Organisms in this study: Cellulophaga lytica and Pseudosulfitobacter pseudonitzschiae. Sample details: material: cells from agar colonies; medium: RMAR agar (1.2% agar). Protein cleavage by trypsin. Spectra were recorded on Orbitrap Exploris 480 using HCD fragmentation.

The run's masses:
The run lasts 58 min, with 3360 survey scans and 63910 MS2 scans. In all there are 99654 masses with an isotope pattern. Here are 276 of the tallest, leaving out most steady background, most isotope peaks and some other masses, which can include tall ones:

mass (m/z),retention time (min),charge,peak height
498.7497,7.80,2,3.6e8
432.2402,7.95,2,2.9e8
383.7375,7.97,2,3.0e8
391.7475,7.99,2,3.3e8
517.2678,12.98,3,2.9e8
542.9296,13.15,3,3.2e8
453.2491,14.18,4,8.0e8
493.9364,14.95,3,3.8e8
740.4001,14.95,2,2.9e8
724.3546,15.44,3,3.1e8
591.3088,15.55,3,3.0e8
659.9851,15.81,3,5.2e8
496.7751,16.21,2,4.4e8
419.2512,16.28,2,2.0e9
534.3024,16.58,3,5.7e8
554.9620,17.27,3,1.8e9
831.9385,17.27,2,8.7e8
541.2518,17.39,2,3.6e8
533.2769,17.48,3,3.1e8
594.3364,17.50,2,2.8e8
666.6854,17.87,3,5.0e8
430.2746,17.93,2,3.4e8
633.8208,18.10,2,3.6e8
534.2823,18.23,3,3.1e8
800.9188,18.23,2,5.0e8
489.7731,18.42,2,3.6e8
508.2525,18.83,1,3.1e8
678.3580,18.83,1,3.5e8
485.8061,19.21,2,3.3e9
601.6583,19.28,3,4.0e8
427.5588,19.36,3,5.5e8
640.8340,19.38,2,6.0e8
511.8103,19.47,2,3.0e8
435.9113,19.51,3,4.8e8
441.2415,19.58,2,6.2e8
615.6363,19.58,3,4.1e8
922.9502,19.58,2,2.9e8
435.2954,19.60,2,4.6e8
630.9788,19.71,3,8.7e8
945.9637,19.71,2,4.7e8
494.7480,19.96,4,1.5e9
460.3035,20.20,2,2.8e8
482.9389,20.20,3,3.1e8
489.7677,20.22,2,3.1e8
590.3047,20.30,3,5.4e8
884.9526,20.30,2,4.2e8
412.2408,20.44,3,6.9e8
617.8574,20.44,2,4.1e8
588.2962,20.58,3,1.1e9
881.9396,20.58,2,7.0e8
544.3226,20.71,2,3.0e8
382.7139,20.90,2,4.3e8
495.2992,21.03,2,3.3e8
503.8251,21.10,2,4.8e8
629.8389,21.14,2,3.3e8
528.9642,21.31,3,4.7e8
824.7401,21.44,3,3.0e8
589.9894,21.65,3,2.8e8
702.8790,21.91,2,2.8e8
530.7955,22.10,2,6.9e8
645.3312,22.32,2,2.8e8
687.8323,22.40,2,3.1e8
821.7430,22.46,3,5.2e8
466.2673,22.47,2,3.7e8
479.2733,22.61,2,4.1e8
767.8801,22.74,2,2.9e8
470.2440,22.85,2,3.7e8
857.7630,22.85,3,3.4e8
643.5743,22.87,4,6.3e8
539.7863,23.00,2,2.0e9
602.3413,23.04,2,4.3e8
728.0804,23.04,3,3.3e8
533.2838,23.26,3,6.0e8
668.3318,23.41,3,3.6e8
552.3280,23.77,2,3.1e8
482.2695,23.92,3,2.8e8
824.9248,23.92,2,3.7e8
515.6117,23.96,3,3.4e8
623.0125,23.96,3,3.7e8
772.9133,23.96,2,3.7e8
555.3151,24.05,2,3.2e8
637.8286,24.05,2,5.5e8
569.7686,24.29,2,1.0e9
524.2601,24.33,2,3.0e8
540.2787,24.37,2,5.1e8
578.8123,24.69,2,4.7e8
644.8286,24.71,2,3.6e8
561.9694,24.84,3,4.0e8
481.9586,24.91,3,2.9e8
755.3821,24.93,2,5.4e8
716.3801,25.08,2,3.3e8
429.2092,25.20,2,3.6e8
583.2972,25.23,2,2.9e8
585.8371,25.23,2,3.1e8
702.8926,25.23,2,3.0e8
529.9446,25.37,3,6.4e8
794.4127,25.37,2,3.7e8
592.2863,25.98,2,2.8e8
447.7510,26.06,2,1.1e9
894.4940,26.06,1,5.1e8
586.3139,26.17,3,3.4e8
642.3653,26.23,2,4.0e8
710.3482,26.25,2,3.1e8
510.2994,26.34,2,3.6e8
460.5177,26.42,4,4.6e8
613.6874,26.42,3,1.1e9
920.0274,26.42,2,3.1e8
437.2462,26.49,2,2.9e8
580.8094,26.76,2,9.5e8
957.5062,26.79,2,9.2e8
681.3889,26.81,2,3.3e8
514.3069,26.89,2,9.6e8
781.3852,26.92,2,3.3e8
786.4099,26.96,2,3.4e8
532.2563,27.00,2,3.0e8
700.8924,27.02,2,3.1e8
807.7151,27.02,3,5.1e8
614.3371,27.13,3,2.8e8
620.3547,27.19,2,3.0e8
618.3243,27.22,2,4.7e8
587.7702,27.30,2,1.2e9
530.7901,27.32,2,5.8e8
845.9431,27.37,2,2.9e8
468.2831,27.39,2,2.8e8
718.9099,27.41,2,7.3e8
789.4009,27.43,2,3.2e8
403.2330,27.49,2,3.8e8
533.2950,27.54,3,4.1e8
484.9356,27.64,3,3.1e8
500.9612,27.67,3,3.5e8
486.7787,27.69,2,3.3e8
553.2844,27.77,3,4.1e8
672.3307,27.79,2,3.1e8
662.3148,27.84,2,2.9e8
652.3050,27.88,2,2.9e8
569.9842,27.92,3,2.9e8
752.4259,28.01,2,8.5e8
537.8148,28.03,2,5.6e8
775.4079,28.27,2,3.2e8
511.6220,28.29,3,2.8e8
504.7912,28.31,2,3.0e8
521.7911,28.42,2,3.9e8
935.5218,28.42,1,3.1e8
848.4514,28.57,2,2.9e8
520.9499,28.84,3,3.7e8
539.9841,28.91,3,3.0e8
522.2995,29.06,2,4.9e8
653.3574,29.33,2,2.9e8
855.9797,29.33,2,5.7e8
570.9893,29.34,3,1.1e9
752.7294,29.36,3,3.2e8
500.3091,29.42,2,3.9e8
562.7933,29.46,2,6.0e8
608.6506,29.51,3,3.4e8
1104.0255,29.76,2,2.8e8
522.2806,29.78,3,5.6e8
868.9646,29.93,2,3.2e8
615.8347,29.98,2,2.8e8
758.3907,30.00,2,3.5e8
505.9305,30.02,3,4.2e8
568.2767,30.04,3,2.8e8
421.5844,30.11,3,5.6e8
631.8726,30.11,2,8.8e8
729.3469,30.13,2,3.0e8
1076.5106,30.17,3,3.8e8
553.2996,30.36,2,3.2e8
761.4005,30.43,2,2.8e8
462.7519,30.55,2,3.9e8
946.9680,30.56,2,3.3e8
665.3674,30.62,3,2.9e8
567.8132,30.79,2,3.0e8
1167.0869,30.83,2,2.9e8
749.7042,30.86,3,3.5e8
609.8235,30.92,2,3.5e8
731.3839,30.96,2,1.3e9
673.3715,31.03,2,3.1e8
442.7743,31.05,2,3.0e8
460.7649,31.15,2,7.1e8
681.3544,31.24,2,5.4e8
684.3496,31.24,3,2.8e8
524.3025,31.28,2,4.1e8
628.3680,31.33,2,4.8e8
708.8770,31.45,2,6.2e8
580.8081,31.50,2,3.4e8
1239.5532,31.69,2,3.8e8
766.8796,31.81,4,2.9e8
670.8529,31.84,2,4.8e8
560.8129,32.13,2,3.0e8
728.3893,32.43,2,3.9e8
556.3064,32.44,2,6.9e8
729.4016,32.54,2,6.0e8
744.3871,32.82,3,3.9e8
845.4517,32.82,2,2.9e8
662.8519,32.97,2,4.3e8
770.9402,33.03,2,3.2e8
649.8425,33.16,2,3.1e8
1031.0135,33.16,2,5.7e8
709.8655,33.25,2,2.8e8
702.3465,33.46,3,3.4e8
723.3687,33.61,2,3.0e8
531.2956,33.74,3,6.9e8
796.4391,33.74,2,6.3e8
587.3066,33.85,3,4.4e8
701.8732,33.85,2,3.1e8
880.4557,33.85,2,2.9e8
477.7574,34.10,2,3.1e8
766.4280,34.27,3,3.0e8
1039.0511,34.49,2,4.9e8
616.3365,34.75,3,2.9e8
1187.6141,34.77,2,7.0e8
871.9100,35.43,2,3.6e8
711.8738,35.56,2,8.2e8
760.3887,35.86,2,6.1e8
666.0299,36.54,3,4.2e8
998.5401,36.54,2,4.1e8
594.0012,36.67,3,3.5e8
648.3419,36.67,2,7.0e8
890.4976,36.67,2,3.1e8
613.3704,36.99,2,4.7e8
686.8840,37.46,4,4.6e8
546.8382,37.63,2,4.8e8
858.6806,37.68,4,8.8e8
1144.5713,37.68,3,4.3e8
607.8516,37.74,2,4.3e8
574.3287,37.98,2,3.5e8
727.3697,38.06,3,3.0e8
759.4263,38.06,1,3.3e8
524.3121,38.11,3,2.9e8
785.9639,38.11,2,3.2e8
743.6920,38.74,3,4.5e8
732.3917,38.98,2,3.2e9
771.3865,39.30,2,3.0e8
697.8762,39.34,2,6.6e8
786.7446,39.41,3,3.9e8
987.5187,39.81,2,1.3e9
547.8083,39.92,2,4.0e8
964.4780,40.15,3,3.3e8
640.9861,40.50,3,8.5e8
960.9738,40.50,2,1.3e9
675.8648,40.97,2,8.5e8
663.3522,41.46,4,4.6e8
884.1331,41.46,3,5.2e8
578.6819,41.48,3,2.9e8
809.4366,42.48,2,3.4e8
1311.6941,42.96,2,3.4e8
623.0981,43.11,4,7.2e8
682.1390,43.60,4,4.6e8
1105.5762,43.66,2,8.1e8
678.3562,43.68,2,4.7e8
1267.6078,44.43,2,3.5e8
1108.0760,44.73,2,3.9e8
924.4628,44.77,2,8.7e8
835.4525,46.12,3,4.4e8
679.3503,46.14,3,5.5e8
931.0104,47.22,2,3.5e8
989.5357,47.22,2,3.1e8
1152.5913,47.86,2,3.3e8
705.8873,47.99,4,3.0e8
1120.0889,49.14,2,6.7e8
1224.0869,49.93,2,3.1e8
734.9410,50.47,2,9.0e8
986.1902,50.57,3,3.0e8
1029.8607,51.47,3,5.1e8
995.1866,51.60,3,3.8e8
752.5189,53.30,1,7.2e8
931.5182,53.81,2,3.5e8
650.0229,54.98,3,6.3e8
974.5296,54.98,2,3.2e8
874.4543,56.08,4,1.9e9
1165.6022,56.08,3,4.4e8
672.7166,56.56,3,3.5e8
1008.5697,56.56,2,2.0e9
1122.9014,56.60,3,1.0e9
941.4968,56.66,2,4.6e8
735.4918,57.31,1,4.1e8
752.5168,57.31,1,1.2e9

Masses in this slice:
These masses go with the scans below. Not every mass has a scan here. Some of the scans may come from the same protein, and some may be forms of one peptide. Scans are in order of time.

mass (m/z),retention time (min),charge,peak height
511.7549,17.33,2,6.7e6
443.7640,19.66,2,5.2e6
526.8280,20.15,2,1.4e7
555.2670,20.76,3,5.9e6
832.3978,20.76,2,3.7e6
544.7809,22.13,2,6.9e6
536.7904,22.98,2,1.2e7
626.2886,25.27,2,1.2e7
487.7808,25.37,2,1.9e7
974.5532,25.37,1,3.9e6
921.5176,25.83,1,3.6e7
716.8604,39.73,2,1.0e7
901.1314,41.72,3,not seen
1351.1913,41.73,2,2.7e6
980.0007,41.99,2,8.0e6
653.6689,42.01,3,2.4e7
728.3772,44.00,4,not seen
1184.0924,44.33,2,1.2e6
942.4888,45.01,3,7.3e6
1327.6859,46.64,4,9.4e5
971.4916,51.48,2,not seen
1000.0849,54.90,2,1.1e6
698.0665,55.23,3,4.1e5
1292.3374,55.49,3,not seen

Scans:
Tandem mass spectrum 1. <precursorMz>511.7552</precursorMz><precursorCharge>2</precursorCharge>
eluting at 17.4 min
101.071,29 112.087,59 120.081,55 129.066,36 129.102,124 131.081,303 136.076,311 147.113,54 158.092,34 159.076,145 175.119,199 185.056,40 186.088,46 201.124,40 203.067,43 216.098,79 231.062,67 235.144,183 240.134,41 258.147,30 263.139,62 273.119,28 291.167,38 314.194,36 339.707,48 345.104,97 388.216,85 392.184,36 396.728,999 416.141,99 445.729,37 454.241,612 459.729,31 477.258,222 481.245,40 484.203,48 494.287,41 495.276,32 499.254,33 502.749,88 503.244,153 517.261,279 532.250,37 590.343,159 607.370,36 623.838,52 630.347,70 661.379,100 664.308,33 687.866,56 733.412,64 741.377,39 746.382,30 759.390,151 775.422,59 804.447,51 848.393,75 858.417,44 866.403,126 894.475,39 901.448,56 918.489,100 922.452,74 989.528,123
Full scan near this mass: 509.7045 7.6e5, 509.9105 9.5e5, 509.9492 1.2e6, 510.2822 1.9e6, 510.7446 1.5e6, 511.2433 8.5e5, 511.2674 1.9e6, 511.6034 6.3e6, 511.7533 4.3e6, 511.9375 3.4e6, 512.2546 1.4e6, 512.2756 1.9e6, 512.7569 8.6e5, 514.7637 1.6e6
Best match: no confident match
Several fragments fit a peptide of similar m/z: SAGAGSLANATDKIEK, 3+, precursor 511.60. Ions: y1 147.113, b2 159.076, b3 216.098, y6 733.412, y7 804.447, y8 918.489, y9 989.528

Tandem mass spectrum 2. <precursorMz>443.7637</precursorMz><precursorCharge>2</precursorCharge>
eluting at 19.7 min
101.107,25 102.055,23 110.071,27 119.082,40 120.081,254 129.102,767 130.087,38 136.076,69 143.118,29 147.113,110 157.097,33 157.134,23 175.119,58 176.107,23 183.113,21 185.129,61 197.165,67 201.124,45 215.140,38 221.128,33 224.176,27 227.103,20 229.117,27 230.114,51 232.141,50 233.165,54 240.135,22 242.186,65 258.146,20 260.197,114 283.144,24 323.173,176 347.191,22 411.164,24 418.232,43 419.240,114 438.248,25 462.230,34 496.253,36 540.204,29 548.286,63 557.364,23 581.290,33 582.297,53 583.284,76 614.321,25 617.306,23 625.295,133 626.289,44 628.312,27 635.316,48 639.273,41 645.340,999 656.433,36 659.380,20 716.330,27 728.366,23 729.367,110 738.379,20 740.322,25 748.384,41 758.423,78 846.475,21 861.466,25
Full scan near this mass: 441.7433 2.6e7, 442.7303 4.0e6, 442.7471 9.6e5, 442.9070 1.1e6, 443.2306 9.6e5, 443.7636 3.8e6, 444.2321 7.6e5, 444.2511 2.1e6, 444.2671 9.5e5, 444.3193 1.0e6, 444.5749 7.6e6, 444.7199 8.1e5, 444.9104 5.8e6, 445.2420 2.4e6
Best match: KIPELMR
Chance of being right: 0.90
Lower-ranked matches: none found
Source protein: Sec-independent protein translocase protein TatA (tatA, F0RHD1)
Fragment assignments:
101.107 a1
102.055 immonium E
175.119 y1
224.176 b2-H2O
242.186 b2
323.173 y5++
419.240 y3
548.286 y4
628.312 y5-NH3
645.340 y5
758.423 y6
Probable second peptide in the scan: GVFYAAEK, 2+, precursor 442.73. Ions: y1 147.113, b2 157.097, y3 347.191, y4 418.232, y5 581.290, y6 728.366

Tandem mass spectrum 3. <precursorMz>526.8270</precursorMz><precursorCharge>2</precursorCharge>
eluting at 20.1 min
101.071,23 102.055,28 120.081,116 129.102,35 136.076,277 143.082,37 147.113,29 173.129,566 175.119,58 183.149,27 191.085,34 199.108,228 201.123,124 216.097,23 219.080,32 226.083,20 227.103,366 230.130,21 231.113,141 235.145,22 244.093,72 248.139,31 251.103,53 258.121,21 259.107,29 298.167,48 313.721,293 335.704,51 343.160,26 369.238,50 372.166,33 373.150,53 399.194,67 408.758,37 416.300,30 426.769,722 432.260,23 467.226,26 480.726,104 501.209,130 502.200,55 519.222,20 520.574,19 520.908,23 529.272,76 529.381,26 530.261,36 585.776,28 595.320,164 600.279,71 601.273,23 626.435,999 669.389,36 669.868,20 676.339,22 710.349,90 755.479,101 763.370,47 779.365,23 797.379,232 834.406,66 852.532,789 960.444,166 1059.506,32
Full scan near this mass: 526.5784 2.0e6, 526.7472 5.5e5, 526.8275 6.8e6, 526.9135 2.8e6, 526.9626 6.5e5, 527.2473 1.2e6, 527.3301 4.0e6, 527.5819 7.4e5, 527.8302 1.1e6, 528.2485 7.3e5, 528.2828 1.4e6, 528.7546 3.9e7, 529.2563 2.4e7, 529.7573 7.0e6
Best match: SIPEPILKR
Chance of being right: 0.99
Lower-ranked matches: none found
Source protein: RmuC-domain protein (Celly_0157, F0RGG7)
Fragment assignments:
102.055 immonium E
173.129 a2
175.119 y1
199.108 int. PE-CO
201.123 b2
227.103 int. PE
313.721 y5++
369.238 y6-H2O++
416.300 y3
426.769 y7++
529.381 y4
626.435 y5
755.479 y6
852.532 y7
Probable second peptide in the scan: QFNEVYSDYREK, 3+, precursor 526.58. Ions: y1 147.113, y3 432.260, b4 519.222, y4 595.320, y5 710.349, y6 797.379, y7 960.444, y8 1059.506

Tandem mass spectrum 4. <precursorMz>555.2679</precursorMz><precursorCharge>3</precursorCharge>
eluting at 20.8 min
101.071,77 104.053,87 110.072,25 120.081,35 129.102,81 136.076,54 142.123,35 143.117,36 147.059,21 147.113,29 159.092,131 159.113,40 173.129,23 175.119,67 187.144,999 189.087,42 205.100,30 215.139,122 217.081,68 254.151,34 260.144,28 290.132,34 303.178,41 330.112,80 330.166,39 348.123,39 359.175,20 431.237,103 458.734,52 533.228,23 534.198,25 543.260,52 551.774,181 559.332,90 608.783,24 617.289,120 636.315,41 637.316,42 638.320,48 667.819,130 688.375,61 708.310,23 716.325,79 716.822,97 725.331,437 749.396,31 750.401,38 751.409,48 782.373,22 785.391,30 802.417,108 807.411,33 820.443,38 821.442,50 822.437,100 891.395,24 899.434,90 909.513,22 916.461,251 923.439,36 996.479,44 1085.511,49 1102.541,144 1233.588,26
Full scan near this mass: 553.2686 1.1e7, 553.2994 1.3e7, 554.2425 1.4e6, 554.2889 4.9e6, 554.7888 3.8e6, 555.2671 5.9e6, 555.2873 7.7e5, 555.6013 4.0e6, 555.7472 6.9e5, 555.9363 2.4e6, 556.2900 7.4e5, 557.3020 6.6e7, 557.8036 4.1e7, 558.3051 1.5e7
Best match: TIDTMWNNEKQQR
Chance of being right: 0.99
Lower-ranked matches: none found
Source protein: RmuC-domain protein (Celly_0157, F0RGG7)
Fragment assignments:
101.071 immonium Q
104.053 immonium M
159.092 immonium W
175.119 y1
187.144 a2
189.087 int. DT-CO
215.139 b2
217.081 int. DT
303.178 y2
330.112 int. DTM-H2O
330.166 b3
348.123 int. DTM
431.237 y3
458.734 y7++
543.260 y8-NH3++
551.774 y8++
559.332 y4
608.783 y9-NH3++
617.289 b10++
667.819 y10++
688.375 y5
716.325 y11-H2O++
716.822 y11-NH3++
725.331 y11++
785.391 y6-NH3
802.417 y6
899.434 y7-NH3
916.461 y7
1085.511 y8-NH3
1102.541 y8
1233.588 y9

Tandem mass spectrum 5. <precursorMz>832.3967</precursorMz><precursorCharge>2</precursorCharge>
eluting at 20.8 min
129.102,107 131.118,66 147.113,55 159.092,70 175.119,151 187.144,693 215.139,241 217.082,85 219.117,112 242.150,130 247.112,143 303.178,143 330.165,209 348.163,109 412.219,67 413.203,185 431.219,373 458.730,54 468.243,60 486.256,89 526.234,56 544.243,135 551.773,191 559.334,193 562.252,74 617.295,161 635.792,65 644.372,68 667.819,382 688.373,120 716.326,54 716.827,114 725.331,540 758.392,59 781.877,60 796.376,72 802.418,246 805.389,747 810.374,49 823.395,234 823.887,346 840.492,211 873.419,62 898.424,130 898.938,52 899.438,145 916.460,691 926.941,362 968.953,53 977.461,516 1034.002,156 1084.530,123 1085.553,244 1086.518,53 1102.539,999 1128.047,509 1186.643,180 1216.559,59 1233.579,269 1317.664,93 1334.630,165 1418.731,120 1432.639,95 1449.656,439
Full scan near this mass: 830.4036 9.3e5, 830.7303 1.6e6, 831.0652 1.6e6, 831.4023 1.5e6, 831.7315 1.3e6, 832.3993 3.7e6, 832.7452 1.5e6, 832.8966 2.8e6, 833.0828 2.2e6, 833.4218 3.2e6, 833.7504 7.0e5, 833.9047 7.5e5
The same neutral mass as scan 4, at another charge and at about the same time. Shared peaks include scan 4's y5, y6, y7, y7++, y8, y8++, y10++ and y11++.
Best match: TIDTMWNNEKQQR
Chance of being right: 0.99
Lower-ranked matches: none found
Source protein: RmuC-domain protein (Celly_0157, F0RGG7)
Fragment assignments:
159.092 immonium W
175.119 y1
187.144 a2
215.139 b2
217.082 int. DT
303.178 y2
330.165 b3
413.203 b4-H2O
431.219 b4
458.730 y7++
544.243 b5-H2O
551.773 y8++
559.334 y4
562.252 b5
617.295 y9++
667.819 y10++
688.373 y5
716.326 y11-H2O++
716.827 y11-NH3++
725.331 y11++
781.877 y12++
802.418 y6
823.395 prec-H2O++
823.887 prec-NH3++
899.438 y7-NH3
916.460 y7
1084.530 y8-H2O
1102.539 y8
1216.559 y9-NH3
1334.630 y10
1432.639 y11-NH3
1449.656 y11
Probable second peptide in the scan: M[Oxidation]VTMTGSTPVGQQIAK, 2+, precursor 832.92. Ions: y1 147.113, b2 247.112, y6 644.372, y8 840.492, y12 1186.643, y14 1418.731

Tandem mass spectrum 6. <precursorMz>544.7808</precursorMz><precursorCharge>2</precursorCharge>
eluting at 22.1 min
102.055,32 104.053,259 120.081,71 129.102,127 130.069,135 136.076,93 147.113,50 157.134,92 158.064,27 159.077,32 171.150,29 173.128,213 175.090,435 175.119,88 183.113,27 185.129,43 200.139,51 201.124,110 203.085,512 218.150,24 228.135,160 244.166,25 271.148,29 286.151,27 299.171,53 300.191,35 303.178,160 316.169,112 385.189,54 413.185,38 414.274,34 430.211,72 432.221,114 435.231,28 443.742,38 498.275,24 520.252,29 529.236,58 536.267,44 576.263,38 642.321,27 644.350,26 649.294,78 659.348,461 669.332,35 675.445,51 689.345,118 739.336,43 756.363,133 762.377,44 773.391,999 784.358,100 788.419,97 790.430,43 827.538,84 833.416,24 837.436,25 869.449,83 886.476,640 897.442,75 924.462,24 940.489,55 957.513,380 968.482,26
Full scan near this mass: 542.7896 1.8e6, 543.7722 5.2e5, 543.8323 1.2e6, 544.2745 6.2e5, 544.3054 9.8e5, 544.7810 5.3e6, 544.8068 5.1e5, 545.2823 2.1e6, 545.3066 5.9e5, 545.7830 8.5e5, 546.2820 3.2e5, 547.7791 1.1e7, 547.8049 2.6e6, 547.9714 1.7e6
Best match: MALNLNEQR
Chance of being right: 0.99
Lower-ranked matches: none found
Source protein: Outer membrane efflux protein (Celly_1680, F0RAU8)
Fragment assignments:
102.055 immonium E
104.053 immonium M
157.134 int. AL-CO
175.090 a2
175.119 y1
185.129 int. AL
200.139 int. LN-CO
203.085 b2
228.135 int. LN
286.151 y2-NH3
299.171 int. ALN
303.178 y2
316.169 b3
413.185 b4-NH3
430.211 b4
432.221 y3
435.231 y7-NH3++
443.742 y7++
529.236 y4-NH3
536.267 prec-NH3++
642.321 y5-NH3
659.348 y5
756.363 y6-NH3
773.391 y6
869.449 y7-NH3
886.476 y7
940.489 y8-NH3
957.513 y8
Probable second peptide in the scan: SIVVLNEEGK, 2+, precursor 544.30. Ions: y1 147.113, b2 201.124, b3 300.191, y5 576.263, y6 689.345, y7 788.419

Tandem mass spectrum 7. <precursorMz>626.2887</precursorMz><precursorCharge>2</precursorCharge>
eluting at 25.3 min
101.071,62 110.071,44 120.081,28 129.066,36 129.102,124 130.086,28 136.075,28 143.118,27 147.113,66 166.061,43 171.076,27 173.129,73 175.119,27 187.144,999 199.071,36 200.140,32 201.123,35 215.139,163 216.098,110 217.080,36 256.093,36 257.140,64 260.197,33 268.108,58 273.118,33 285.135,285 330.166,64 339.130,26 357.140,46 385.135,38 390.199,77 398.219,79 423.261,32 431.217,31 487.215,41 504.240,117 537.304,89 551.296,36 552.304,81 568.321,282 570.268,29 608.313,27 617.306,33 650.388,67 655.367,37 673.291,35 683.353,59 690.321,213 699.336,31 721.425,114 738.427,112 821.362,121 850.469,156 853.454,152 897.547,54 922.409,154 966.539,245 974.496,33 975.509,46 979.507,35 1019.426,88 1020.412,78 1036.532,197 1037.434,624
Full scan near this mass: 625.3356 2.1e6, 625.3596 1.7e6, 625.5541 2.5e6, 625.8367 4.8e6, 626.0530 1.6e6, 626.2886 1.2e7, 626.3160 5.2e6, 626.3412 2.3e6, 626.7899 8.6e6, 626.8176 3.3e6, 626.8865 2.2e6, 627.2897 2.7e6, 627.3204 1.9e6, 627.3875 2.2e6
Compared with scan 5, this peptide measures about 412.22 Da lighter. Recurring here: scan 5's b2, b3 and b4. Shifted by that mass: scan 5's y4 to 147.113 (y1 here), y6 to 390.199 (y3 here), y7 to 504.240 (y4 here), y8 to 690.321 (y5 here), y10 to 922.409 (y7 here).
Best match: TIDTMWNNEK
Chance of being right: 0.99
Lower-ranked matches: none found
Source protein: RmuC-domain protein (Celly_0157, F0RGG7)
Fragment assignments:
129.102 y1-H2O
130.086 y1-NH3
147.113 y1
187.144 a2
199.071 int. DT-H2O
215.139 b2
217.080 int. DT
330.166 b3
390.199 y3
431.217 b4
487.215 y4-NH3
504.240 y4
673.291 y5-NH3
690.321 y5
821.362 y6
922.409 y7
1019.426 y8-H2O
1020.412 y8-NH3
1037.434 y8
Probable second peptide in the scan: TNGEEAINYLK, 2+, precursor 626.32. Ions: b2 216.098, y2 260.197, b3 273.118, y3 423.261, y4 537.304, y5 650.388, y6 721.425, y7 850.469, y8 979.507, y9 1036.532

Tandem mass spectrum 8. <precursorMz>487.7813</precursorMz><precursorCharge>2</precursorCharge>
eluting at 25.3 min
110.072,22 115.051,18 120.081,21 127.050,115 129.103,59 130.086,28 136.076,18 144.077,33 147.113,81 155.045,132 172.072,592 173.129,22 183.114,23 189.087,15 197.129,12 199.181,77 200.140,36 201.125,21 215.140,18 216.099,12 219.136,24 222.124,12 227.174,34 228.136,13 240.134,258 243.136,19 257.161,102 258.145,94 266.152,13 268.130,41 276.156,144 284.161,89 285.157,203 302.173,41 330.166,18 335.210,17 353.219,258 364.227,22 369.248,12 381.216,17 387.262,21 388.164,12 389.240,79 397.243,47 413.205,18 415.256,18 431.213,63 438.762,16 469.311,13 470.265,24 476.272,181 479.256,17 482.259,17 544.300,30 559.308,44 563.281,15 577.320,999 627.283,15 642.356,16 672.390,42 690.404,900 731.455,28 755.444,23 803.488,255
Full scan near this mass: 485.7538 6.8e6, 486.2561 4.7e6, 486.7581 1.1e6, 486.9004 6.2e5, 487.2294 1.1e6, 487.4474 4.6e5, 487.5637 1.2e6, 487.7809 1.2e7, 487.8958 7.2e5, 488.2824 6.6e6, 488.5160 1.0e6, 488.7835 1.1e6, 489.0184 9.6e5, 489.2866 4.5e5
Best match: GNIITSIEK
Chance of being right: 0.99
Lower-ranked matches: none found
Source protein: RmuC-domain protein (Celly_0157, F0RGG7)
Fragment assignments:
129.103 y1-H2O
130.086 y1-NH3
144.077 a2
147.113 y1
155.045 b2-NH3
172.072 b2
173.129 int. SI-CO
183.114 int. SI-H2O
189.087 int. TS
197.129 int. IT-H2O
199.181 int. II-CO
200.140 int. NI-CO
201.125 int. SI
215.140 int. IT
227.174 int. II
228.136 int. NI
243.136 int. IE
257.161 a3
258.145 y2-H2O
268.130 b3-NH3
276.156 y2
284.161 int. ITS-H2O
285.157 b3
302.173 int. ITS
330.166 int. SIE
381.216 b4-NH3
389.240 y3
415.256 int. IITS
431.213 int. TSIE
476.272 y4
482.259 b5-NH3
559.308 y5-H2O
577.320 y5
672.390 y6-H2O
690.404 y6
803.488 y7

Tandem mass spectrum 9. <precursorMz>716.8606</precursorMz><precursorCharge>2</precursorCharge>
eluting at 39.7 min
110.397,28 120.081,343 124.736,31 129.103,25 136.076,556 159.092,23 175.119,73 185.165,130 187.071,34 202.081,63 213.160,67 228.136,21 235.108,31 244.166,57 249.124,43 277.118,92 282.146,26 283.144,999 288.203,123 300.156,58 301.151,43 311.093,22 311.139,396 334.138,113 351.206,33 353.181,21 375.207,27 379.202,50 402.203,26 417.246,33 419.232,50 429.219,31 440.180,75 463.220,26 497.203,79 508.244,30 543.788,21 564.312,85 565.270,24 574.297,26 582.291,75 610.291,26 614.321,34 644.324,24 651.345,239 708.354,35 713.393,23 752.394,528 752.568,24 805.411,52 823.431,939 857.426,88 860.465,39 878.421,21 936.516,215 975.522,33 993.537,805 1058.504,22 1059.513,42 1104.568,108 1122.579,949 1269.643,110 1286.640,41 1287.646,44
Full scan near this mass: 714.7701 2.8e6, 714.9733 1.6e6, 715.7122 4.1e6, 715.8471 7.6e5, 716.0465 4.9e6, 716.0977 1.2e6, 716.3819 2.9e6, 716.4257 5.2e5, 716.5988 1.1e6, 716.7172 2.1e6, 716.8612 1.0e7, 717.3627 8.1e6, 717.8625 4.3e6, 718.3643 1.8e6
Best match: YFEGLATSFELR
Chance of being right: 0.99
Lower-ranked matches: none found
Source protein: Outer membrane efflux protein (Celly_1680, F0RAU8)
Fragment assignments:
120.081 immonium F
136.076 immonium Y
175.119 y1
187.071 int. EG
235.108 int. SF
249.124 int. FE-CO
277.118 int. FE
282.146 int. EGL-H2O
283.144 a2
288.203 y2
300.156 int. EGL
311.139 b2
334.138 int. FEG
417.246 y3
440.180 b3
497.203 b4
564.312 y4
582.291 a5
610.291 b5
651.345 y5
752.394 y6
823.431 y7
936.516 y8
975.522 y9-H2O
993.537 y9
1104.568 y10-H2O
1122.579 y10
1269.643 y11

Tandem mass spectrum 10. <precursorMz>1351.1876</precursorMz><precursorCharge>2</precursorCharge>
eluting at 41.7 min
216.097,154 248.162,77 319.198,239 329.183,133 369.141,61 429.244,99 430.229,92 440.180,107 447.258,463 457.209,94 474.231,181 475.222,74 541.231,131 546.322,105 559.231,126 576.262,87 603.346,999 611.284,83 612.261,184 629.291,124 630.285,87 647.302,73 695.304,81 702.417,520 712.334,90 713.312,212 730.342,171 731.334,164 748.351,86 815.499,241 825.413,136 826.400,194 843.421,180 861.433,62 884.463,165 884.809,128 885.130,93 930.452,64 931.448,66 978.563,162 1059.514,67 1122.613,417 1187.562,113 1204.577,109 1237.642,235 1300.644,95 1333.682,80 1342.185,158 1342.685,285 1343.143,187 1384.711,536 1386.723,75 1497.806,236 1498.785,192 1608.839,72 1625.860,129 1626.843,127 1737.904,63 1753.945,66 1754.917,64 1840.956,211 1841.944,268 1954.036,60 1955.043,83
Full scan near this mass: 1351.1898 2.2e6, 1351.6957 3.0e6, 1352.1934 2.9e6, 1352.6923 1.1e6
Best match: QSTSATATLSQQIFDGSYIVGVQATK
Chance of being right: 0.99
Lower-ranked matches: none found
Source protein: Outer membrane efflux protein (Celly_1680, F0RAU8)
Fragment assignments:
216.097 b2
248.162 y2
319.198 y3
329.183 int. LSQ
429.244 y4-H2O
430.229 y4-NH3
447.258 y4
457.209 b5-H2O
475.222 b5
546.322 y5
559.231 b6-NH3
576.262 b6
603.346 y6
629.291 b7-H2O
647.302 b7
702.417 y7
730.342 b8-H2O
731.334 b8-NH3
748.351 b8
815.499 y8
843.421 b9-H2O
861.433 b9
930.452 b10-H2O
931.448 b10-NH3
978.563 y9
1059.514 b11-NH3
1122.613 y11
1187.562 b12-NH3
1204.577 b12
1237.642 y12
1300.644 b13-NH3
1342.185 prec-H2O++
1342.685 prec-NH3++
1384.711 y13
1497.806 y14
1608.839 y15-NH3
1625.860 y15
1840.956 y17
1841.944 y17 13C
1954.036 y18
1955.043 y18 13C

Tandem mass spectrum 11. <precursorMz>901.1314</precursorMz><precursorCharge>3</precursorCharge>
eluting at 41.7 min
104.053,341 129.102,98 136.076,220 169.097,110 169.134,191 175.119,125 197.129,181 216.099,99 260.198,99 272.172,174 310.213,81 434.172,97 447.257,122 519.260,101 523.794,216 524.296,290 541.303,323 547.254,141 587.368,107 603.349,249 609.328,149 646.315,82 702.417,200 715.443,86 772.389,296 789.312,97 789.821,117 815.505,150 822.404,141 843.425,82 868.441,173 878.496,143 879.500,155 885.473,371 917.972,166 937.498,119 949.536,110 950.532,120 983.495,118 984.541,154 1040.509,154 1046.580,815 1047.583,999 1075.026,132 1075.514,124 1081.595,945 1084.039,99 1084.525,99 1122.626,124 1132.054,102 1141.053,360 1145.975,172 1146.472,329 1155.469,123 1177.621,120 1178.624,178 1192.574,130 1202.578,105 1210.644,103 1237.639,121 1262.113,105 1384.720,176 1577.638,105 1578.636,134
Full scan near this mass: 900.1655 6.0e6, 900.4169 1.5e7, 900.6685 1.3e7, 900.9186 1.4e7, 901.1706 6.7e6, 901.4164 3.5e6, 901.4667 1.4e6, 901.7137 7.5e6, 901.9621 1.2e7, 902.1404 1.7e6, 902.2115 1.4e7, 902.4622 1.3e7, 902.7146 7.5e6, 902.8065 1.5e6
The same neutral mass as scan 10, at another charge and at about the same time. Recurring here: scan 10's b2, y4, y6, y7, y8, y11, y12 and y13.
Best match: QSTSATATLSQQIFDGSYIVGVQATK
Chance of being right: 0.90
Lower-ranked matches: none found
Source protein: Outer membrane efflux protein (Celly_1680, F0RAU8)
Fragment assignments:
129.102 y1-H2O
136.076 immonium Y
216.099 b2
447.257 y4
524.296 y10-H2O++
603.349 y6
702.417 y7
815.505 y8
843.425 b9-H2O
1047.583 y10-H2O
1122.626 y11
1237.639 y12
1384.720 y13

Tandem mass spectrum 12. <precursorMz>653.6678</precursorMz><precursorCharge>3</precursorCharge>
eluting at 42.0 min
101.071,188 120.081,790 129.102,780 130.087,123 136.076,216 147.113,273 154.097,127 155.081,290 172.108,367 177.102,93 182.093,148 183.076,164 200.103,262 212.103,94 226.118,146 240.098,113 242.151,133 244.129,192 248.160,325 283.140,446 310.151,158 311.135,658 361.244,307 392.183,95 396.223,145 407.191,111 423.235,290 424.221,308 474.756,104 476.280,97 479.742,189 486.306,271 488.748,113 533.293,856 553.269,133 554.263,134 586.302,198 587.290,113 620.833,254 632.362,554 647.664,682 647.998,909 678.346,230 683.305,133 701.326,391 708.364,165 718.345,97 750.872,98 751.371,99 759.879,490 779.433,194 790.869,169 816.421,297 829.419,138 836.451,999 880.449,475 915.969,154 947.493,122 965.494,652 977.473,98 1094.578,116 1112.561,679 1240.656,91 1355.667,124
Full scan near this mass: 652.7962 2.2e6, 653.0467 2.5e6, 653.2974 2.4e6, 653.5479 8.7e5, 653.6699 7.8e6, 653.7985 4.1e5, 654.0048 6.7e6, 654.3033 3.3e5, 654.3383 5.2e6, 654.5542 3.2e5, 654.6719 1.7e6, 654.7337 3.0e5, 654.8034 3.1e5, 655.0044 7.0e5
Best match: QAGALYDKFEGFVGDLTK
Chance of being right: 0.99
Lower-ranked matches: none found
Source protein: RmuC-domain protein (Celly_0157, F0RGG7)
Fragment assignments:
101.071 a1
120.081 immonium F
129.102 y1-H2O
130.087 y1-NH3
136.076 immonium Y
147.113 y1
172.108 a2
182.093 b2-H2O
183.076 b2-NH3
200.103 b2
240.098 b3-NH3
242.151 int. GAL
244.129 int. DK
248.160 y2
310.151 b4-H2O
311.135 b4-NH3
361.244 y3
392.183 int. LYD
407.191 int. YDK
423.235 b5-H2O
424.221 b8++
488.748 b9-H2O++
533.293 y5
553.269 b10-H2O++
554.263 int. YDKF
586.302 b6-H2O
620.833 y11++
632.362 y6
647.664 prec-H2O+++
647.998 prec-NH3+++
678.346 y12++
701.326 b7-H2O
750.872 y13-H2O++
751.371 y13-NH3++
759.879 y13++
779.433 y7
790.869 b15-H2O++
816.421 y14++
829.419 b8-H2O
836.451 y8
880.449 y16++
915.969 y17++
965.494 y9
977.473 b9-NH3
1112.561 y10
1240.656 y11

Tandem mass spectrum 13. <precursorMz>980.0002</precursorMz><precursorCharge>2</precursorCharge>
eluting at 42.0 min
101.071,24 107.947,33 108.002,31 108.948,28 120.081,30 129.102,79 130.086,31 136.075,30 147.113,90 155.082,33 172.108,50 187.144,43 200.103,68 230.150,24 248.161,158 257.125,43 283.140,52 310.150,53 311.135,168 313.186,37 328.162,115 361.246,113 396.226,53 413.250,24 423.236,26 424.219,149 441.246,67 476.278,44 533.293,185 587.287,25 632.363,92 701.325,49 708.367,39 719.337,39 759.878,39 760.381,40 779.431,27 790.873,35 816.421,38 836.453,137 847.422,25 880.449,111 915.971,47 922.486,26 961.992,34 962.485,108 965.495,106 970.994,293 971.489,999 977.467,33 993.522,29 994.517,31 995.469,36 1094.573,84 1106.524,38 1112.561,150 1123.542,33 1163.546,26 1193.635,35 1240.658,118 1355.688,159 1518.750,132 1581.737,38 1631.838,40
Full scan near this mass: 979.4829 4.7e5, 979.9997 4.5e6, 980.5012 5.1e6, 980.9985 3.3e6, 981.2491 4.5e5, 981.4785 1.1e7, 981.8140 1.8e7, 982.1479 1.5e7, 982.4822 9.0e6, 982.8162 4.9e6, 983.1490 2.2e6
The same neutral mass as scan 12, at another charge and at about the same time. Recurring here: scan 12's y8, y9, y10, y11, y13++, y14++, y16++ and y17++.
Best match: QAGALYDKFEGFVGDLTK
Chance of being right: 0.99
Lower-ranked matches: none found
Source protein: RmuC-domain protein (Celly_0157, F0RGG7)
Fragment assignments:
101.071 a1
120.081 immonium F
129.102 y1-H2O
130.086 y1-NH3
136.075 immonium Y
147.113 y1
172.108 a2
200.103 b2
230.150 y2-H2O
248.161 y2
257.125 b3
310.150 b4-H2O
311.135 b4-NH3
313.186 int. AGAL
328.162 b4
361.246 y3
413.250 a5
423.236 b5-H2O
424.219 b5-NH3
441.246 b5
533.293 y5
587.287 b6-NH3
632.363 y6
701.325 b7-H2O
719.337 b7
759.878 y13++
760.381 y13++ 13C
779.431 y7
790.873 b15-H2O++
816.421 y14++
836.453 y8
880.449 y16++
915.971 y17++
965.495 y9
970.994 prec-H2O++
971.489 prec-NH3++
977.467 b9-NH3
1106.524 b10-NH3
1112.561 y10
1123.542 b10
1163.546 b11-NH3
1240.658 y11
1355.688 y12
1518.750 y13
1581.737 b15-NH3
1631.838 y14

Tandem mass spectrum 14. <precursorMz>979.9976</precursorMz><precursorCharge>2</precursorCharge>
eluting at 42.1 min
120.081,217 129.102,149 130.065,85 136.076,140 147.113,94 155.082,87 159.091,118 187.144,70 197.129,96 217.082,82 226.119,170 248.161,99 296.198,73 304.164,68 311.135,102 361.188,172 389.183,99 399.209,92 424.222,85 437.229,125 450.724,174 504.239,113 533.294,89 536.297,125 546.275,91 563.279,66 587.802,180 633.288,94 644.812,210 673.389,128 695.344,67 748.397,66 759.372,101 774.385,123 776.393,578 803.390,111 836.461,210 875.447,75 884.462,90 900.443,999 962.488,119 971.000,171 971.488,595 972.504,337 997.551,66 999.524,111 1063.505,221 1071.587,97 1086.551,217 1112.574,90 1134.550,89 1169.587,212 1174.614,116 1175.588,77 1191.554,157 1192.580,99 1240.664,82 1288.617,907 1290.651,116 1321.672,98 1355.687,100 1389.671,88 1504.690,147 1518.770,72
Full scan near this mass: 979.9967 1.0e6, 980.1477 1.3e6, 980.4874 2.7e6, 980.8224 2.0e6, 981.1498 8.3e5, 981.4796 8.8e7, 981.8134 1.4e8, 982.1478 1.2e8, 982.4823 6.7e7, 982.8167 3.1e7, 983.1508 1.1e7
The same neutral mass as scan 12, at another charge and at about the same time. Recurring here: scan 12's y1, y2, y5, y8, y10 and y11.
Best match: QAGALYDKFEGFVGDLTK
Chance of being right: 0.90
Lower-ranked matches: none found
Source protein: RmuC-domain protein (Celly_0157, F0RGG7)
Fragment assignments:
120.081 immonium F
129.102 y1-H2O
136.076 immonium Y
147.113 y1
248.161 y2
311.135 b4-NH3
361.188 int. GFVG
424.222 b5-NH3
533.294 y5
836.461 y8
971.000 prec-H2O++
971.488 prec-NH3++
1112.574 y10
1240.664 y11
1355.687 y12
1518.770 y13

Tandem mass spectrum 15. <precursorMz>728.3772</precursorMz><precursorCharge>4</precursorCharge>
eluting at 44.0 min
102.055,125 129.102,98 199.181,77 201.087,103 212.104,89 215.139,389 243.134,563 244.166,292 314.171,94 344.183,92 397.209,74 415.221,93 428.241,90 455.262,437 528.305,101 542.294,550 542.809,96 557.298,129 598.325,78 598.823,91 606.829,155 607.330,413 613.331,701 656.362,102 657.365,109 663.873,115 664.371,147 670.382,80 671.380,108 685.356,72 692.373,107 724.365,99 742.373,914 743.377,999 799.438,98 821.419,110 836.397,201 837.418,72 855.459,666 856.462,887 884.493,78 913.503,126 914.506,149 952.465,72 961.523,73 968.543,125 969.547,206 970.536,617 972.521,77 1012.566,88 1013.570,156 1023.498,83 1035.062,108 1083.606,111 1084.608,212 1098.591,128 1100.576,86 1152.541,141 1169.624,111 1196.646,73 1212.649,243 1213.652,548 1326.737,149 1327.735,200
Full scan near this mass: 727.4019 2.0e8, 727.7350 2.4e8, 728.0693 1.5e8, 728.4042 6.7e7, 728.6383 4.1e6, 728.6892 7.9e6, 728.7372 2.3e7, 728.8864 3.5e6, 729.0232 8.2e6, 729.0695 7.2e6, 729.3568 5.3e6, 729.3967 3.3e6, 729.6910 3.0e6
Best match: unassigned
Several fragments fit a peptide of similar m/z: IETALQKEVAEILEASPNPK, 3+, precursor 727.40. Ions: b2 243.134, y2 244.166, b3 344.183, b4 415.221, y4 455.262, b5 528.305, y5 542.294, y6 613.331, b6 656.362, y7 742.373, y8 855.459, b8 913.503, y9 968.543, b9 1012.566, b10 1083.606, b11 1212.649

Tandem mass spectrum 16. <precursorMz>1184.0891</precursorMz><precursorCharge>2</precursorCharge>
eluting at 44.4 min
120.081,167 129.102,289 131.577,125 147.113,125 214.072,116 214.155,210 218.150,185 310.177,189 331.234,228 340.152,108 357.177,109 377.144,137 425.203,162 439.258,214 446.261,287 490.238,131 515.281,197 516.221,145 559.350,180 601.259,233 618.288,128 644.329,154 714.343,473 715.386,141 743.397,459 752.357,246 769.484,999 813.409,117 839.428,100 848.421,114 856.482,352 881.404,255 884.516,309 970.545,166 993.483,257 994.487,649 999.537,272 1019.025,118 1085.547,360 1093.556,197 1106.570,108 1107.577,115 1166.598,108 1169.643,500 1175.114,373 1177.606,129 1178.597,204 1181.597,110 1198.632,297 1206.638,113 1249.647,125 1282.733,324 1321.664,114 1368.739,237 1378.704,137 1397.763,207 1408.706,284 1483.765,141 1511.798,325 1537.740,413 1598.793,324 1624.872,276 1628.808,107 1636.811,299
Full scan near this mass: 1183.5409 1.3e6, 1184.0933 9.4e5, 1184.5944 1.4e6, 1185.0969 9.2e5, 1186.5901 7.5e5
Best match: QIDFNLVESDLVLENNVDYK
Chance of being right: 0.99
Lower-ranked matches: none found
Source protein: Outer membrane efflux protein (Celly_1680, F0RAU8)
Fragment assignments:
120.081 immonium F
129.102 y1-H2O
147.113 y1
214.155 a2
310.177 y2
340.152 b3-NH3
357.177 b3
377.144 int. DFN
425.203 y3
601.259 b5-NH3
618.288 b5
714.343 b6-NH3
752.357 y6
813.409 b7-NH3
881.404 y7
994.487 y8
1093.556 y9
1206.638 y10
1321.664 y11
1408.706 y12
1537.740 y13
1598.793 b14-NH3
1636.811 y14

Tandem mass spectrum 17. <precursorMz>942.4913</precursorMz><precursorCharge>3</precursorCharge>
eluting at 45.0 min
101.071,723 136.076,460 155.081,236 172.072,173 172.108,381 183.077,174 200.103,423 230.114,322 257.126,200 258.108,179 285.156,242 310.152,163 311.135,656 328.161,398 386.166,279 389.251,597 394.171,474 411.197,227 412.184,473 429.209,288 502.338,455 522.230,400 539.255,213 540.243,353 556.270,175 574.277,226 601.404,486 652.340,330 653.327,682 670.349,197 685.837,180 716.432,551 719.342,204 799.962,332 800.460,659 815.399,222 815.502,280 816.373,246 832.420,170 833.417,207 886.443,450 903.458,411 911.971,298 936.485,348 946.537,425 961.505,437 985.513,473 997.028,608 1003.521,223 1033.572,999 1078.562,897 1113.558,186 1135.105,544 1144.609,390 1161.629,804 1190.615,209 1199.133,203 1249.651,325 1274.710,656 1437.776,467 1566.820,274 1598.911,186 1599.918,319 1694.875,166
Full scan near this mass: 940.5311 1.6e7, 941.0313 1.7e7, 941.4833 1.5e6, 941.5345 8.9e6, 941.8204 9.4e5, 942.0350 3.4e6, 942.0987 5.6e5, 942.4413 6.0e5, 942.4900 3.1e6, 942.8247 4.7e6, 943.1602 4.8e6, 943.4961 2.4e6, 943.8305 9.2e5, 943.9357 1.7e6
Best match: QAQTQLYAVQQEYLQSMVDVINKK
Chance of being right: 0.99
Lower-ranked matches: none found
Source protein: Outer membrane efflux protein (Celly_1680, F0RAU8)
Fragment assignments:
101.071 a1
136.076 immonium Y
172.108 a2
183.077 b2-NH3
200.103 b2
230.114 int. QT
257.126 int. QQ
258.108 int. QE
310.152 b3-H2O
311.135 b3-NH3
328.161 b3
386.166 int. QQE
389.251 y3
411.197 b4-H2O
412.184 b4-NH3
429.209 b4
502.338 y4
539.255 b5-H2O
540.243 b5-NH3
601.404 y5
652.340 b6-H2O
653.327 b6-NH3
670.349 b6
716.432 y6
815.399 b7-H2O
815.502 y7
833.417 b7
886.443 b8-H2O
903.458 y15-NH3++
911.971 y15++
936.485 prec-H2O+++
946.537 y8
961.505 y16++
985.513 b9-H2O
997.028 y17++
1003.521 b9
1033.572 y9
1078.562 y18++
1113.558 b10-H2O
1135.105 y19++
1144.609 y10-NH3
1161.629 y10
1190.615 y20-NH3++
1199.133 y20++
1249.651 y21++
1274.710 y11
1437.776 y12
1566.820 y13
1694.875 y14

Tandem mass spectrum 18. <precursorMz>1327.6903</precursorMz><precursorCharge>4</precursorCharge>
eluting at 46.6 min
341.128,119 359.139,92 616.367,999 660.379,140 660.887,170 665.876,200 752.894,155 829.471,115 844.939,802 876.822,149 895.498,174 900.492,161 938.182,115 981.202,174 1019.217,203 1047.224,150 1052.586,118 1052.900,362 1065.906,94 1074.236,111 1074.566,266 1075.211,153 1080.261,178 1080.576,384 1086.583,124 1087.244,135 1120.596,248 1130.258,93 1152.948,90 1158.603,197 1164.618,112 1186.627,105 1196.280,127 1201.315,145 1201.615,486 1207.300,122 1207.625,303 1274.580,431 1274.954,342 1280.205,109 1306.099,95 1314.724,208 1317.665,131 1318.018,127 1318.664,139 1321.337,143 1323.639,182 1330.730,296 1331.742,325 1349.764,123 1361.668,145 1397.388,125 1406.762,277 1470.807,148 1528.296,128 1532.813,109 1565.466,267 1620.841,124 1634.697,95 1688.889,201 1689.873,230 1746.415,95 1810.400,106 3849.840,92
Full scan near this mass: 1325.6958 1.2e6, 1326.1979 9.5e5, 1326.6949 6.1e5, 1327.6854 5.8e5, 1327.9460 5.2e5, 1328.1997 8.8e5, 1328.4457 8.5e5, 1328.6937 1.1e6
Best match: unidentified

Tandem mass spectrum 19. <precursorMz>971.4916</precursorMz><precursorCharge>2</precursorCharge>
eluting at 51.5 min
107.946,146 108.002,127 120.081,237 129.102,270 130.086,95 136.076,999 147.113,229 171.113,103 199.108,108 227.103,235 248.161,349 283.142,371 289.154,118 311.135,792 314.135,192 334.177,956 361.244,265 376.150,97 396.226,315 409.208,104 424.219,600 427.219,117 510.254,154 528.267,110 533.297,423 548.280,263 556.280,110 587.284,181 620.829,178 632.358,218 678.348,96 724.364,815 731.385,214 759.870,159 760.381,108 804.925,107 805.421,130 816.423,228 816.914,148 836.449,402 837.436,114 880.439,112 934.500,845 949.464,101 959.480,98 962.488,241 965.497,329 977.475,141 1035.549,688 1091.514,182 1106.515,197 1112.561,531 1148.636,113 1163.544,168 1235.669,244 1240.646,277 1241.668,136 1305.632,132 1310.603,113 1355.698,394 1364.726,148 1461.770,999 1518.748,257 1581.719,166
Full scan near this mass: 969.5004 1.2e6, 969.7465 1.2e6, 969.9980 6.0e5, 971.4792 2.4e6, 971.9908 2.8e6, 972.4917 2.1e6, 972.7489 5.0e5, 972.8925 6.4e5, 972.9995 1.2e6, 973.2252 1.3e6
Relative to scan 14, this peptide measures about 17.01 Da lighter. The peaks in common include scan 14's y1, y2, y5, y8, y10, y11, y12 and y13.
Best match: [Gln->pyro-Glu]-QAGALYDKFEGFVGDLTK
Chance of being right: 0.90
Lower-ranked matches: none found
Source protein: RmuC-domain protein (Celly_0157, F0RGG7)
Fragment assignments:
120.081 immonium F
129.102 y1-H2O
130.086 y1-NH3
136.076 immonium Y
147.113 y1
248.161 y2
283.142 a4
311.135 b4
361.244 y3
396.226 a5
424.219 b5
533.297 y5
548.280 y10-NH3++
587.284 b6
620.829 y11++
632.358 y6
678.348 y12++
759.870 y13++
816.423 y14++
836.449 y8
880.439 y16++
962.488 prec-H2O++
965.497 y9
977.475 b9
1106.515 b10
1112.561 y10
1163.544 b11
1240.646 y11
1310.603 b12
1355.698 y12
1518.748 y13
1581.719 b15
Probable second peptide in the scan: GLYFPESITPLPADFFK, 2+, precursor 971.51. Ions: b2 171.113, b3 334.177, y4 556.280, y6 724.364, y8 934.500, y9 1035.549, y10 1148.636, y11 1235.669, y13 1461.770

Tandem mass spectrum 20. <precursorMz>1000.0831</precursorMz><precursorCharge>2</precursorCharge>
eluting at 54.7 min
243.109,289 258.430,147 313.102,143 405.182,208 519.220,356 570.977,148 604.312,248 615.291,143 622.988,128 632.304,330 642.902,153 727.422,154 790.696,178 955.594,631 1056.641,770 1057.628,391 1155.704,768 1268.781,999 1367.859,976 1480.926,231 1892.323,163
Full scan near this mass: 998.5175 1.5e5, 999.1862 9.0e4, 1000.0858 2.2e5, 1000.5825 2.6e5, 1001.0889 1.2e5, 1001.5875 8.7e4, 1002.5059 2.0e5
Best match: FEQNIVIVTPATLLATLR
Chance of being right: 0.90
Lower-ranked matches: none found
Source protein: RmuC-domain protein (Celly_0157, F0RGG7)
Fragment assignments:
243.109 int. QN
405.182 b3
519.220 b4
604.312 a5
632.304 b5
955.594 y9
1056.641 y10
1155.704 y11
1268.781 y12
1367.859 y13
1480.926 y14

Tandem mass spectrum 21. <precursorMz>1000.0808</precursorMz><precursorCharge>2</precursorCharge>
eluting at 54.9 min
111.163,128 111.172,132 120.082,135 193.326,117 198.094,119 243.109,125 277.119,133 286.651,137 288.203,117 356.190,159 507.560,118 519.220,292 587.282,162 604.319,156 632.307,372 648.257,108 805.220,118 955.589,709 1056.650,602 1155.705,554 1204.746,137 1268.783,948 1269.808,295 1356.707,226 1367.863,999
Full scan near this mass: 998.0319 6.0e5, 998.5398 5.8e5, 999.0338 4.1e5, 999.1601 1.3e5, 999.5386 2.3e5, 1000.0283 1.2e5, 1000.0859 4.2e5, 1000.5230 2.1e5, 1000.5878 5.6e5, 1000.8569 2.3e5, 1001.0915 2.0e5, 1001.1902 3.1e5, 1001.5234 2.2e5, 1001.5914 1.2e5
Same precursor as scan 20 and at about the same time. Recurring here: that scan's b4, b5, y9, y10, y11, y12 and y13.
Best match: FEQNIVIVTPATLLATLR
Chance of being right: 0.90
Lower-ranked matches: none found
Source protein: RmuC-domain protein (Celly_0157, F0RGG7)
Fragment assignments:
120.082 immonium F
243.109 int. QN
277.119 b2
288.203 y2
356.190 int. QNI
519.220 b4
632.307 b5
955.589 y9
1056.650 y10
1155.705 y11
1268.783 y12
1367.863 y13

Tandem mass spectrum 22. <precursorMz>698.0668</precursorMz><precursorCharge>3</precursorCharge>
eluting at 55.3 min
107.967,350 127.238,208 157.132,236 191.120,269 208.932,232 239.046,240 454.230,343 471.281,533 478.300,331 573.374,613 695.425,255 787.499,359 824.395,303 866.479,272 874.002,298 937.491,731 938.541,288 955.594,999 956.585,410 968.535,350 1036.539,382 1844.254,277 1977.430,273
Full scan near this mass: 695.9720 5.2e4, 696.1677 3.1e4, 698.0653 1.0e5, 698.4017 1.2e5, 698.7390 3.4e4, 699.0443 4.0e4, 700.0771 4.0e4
Best match: AFEQNIVIVTPATLLATLR plus a sodium ion in place of a proton (+21.982 Da), site not determined
Chance of being right: 0.40
Lower-ranked matches: none found
Source protein: RmuC-domain protein (Celly_0157, F0RGG7), if the peptide is right
Fragment assignments:
191.120 a2
478.300 y9++
573.374 y5
787.499 y7
824.395 b7
937.491 b8
955.594 y9
1036.539 b9

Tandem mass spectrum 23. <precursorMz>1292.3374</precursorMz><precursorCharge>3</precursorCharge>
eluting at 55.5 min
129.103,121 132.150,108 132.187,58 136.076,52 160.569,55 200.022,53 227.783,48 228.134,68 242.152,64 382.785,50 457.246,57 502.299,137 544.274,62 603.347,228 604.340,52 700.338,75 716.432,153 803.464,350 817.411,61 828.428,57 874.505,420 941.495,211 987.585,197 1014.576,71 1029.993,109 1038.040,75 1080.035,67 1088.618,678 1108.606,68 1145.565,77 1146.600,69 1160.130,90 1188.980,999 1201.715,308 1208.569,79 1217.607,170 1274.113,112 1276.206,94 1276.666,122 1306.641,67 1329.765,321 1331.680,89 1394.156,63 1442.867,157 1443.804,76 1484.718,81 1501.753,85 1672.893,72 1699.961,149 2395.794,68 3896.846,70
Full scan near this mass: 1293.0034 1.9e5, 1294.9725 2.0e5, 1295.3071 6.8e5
Best match: NLNETQKIFENGLTEEESVEQLQITLASITNQLK
Chance of being right: 0.99
Lower-ranked matches: none found
Source protein: Outer membrane efflux protein (Celly_1680, F0RAU8)
Fragment assignments:
129.103 y1-H2O
228.134 b2
242.152 int. QL
502.299 y4
603.347 y5
700.338 b6
716.432 y6
803.464 y7
828.428 b7
874.505 y8
941.495 b8
987.585 y9
1029.993 b18-H2O++
1088.618 y10
1201.715 y11
1208.569 b21-NH3++
1217.607 b10
1329.765 y12
1331.680 b11
1442.867 y13
1484.718 b13-NH3
1501.753 b13
1699.961 y15

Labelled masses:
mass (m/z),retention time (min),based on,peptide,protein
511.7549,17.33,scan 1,not assigned,-
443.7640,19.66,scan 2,KIPELMR,tatA
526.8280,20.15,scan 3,SIPEPILKR,RmuC-domain protein (F0RGG7)
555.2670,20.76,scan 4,TIDTMWNNEKQQR,RmuC-domain protein (F0RGG7)
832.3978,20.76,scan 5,TIDTMWNNEKQQR,RmuC-domain protein (F0RGG7)
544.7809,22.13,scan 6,MALNLNEQR,Outer membrane efflux protein (F0RAU8)
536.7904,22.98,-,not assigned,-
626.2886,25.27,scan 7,TIDTMWNNEK,RmuC-domain protein (F0RGG7)
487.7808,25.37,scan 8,GNIITSIEK,RmuC-domain protein (F0RGG7)
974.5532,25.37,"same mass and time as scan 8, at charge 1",GNIITSIEK,RmuC-domain protein (F0RGG7)
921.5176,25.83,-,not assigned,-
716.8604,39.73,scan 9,YFEGLATSFELR,Outer membrane efflux protein (F0RAU8)
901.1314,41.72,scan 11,QSTSATATLSQQIFDGSYIVGVQATK,Outer membrane efflux protein (F0RAU8)
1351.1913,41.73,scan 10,QSTSATATLSQQIFDGSYIVGVQATK,Outer membrane efflux protein (F0RAU8)
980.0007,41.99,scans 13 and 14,QAGALYDKFEGFVGDLTK,RmuC-domain protein (F0RGG7)
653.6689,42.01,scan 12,QAGALYDKFEGFVGDLTK,RmuC-domain protein (F0RGG7)
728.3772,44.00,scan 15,not assigned,-
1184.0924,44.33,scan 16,QIDFNLVESDLVLENNVDYK,Outer membrane efflux protein (F0RAU8)
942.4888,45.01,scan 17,QAQTQLYAVQQEYLQSMVDVINKK,Outer membrane efflux protein (F0RAU8)
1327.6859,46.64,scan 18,not assigned,-
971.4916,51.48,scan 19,[Gln->pyro-Glu]-QAGALYDKFEGFVGDLTK,RmuC-domain protein (F0RGG7)
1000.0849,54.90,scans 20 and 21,FEQNIVIVTPATLLATLR,RmuC-domain protein (F0RGG7)
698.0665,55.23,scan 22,AFEQNIVIVTPATLLATLR with a sodium ion in place of a proton (+21.982 Da); the site is not settled (only a guess),"RmuC-domain protein (F0RGG7), if the peptide is right"
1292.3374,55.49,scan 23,NLNETQKIFENGLTEEESVEQLQITLASITNQLK,Outer membrane efflux protein (F0RAU8)

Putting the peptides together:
- Scans 3, 4, 5, 7, 8, 12, 13, 14, 19, 20 and 21: 6 peptides of RmuC-domain protein (Celly_0157, F0RGG7). These scans cover residues 329-359, 367-384, 408-416 and 427-435 of its 443 residues. Scan 22 may belong here too.
- Scans 6, 9, 10, 11, 16, 17 and 23: 6 peptides of Outer membrane efflux protein (Celly_1680, F0RAU8). These scans cover residues 105-130, 178-211, 249-277 and 400-435 of its 444 residues.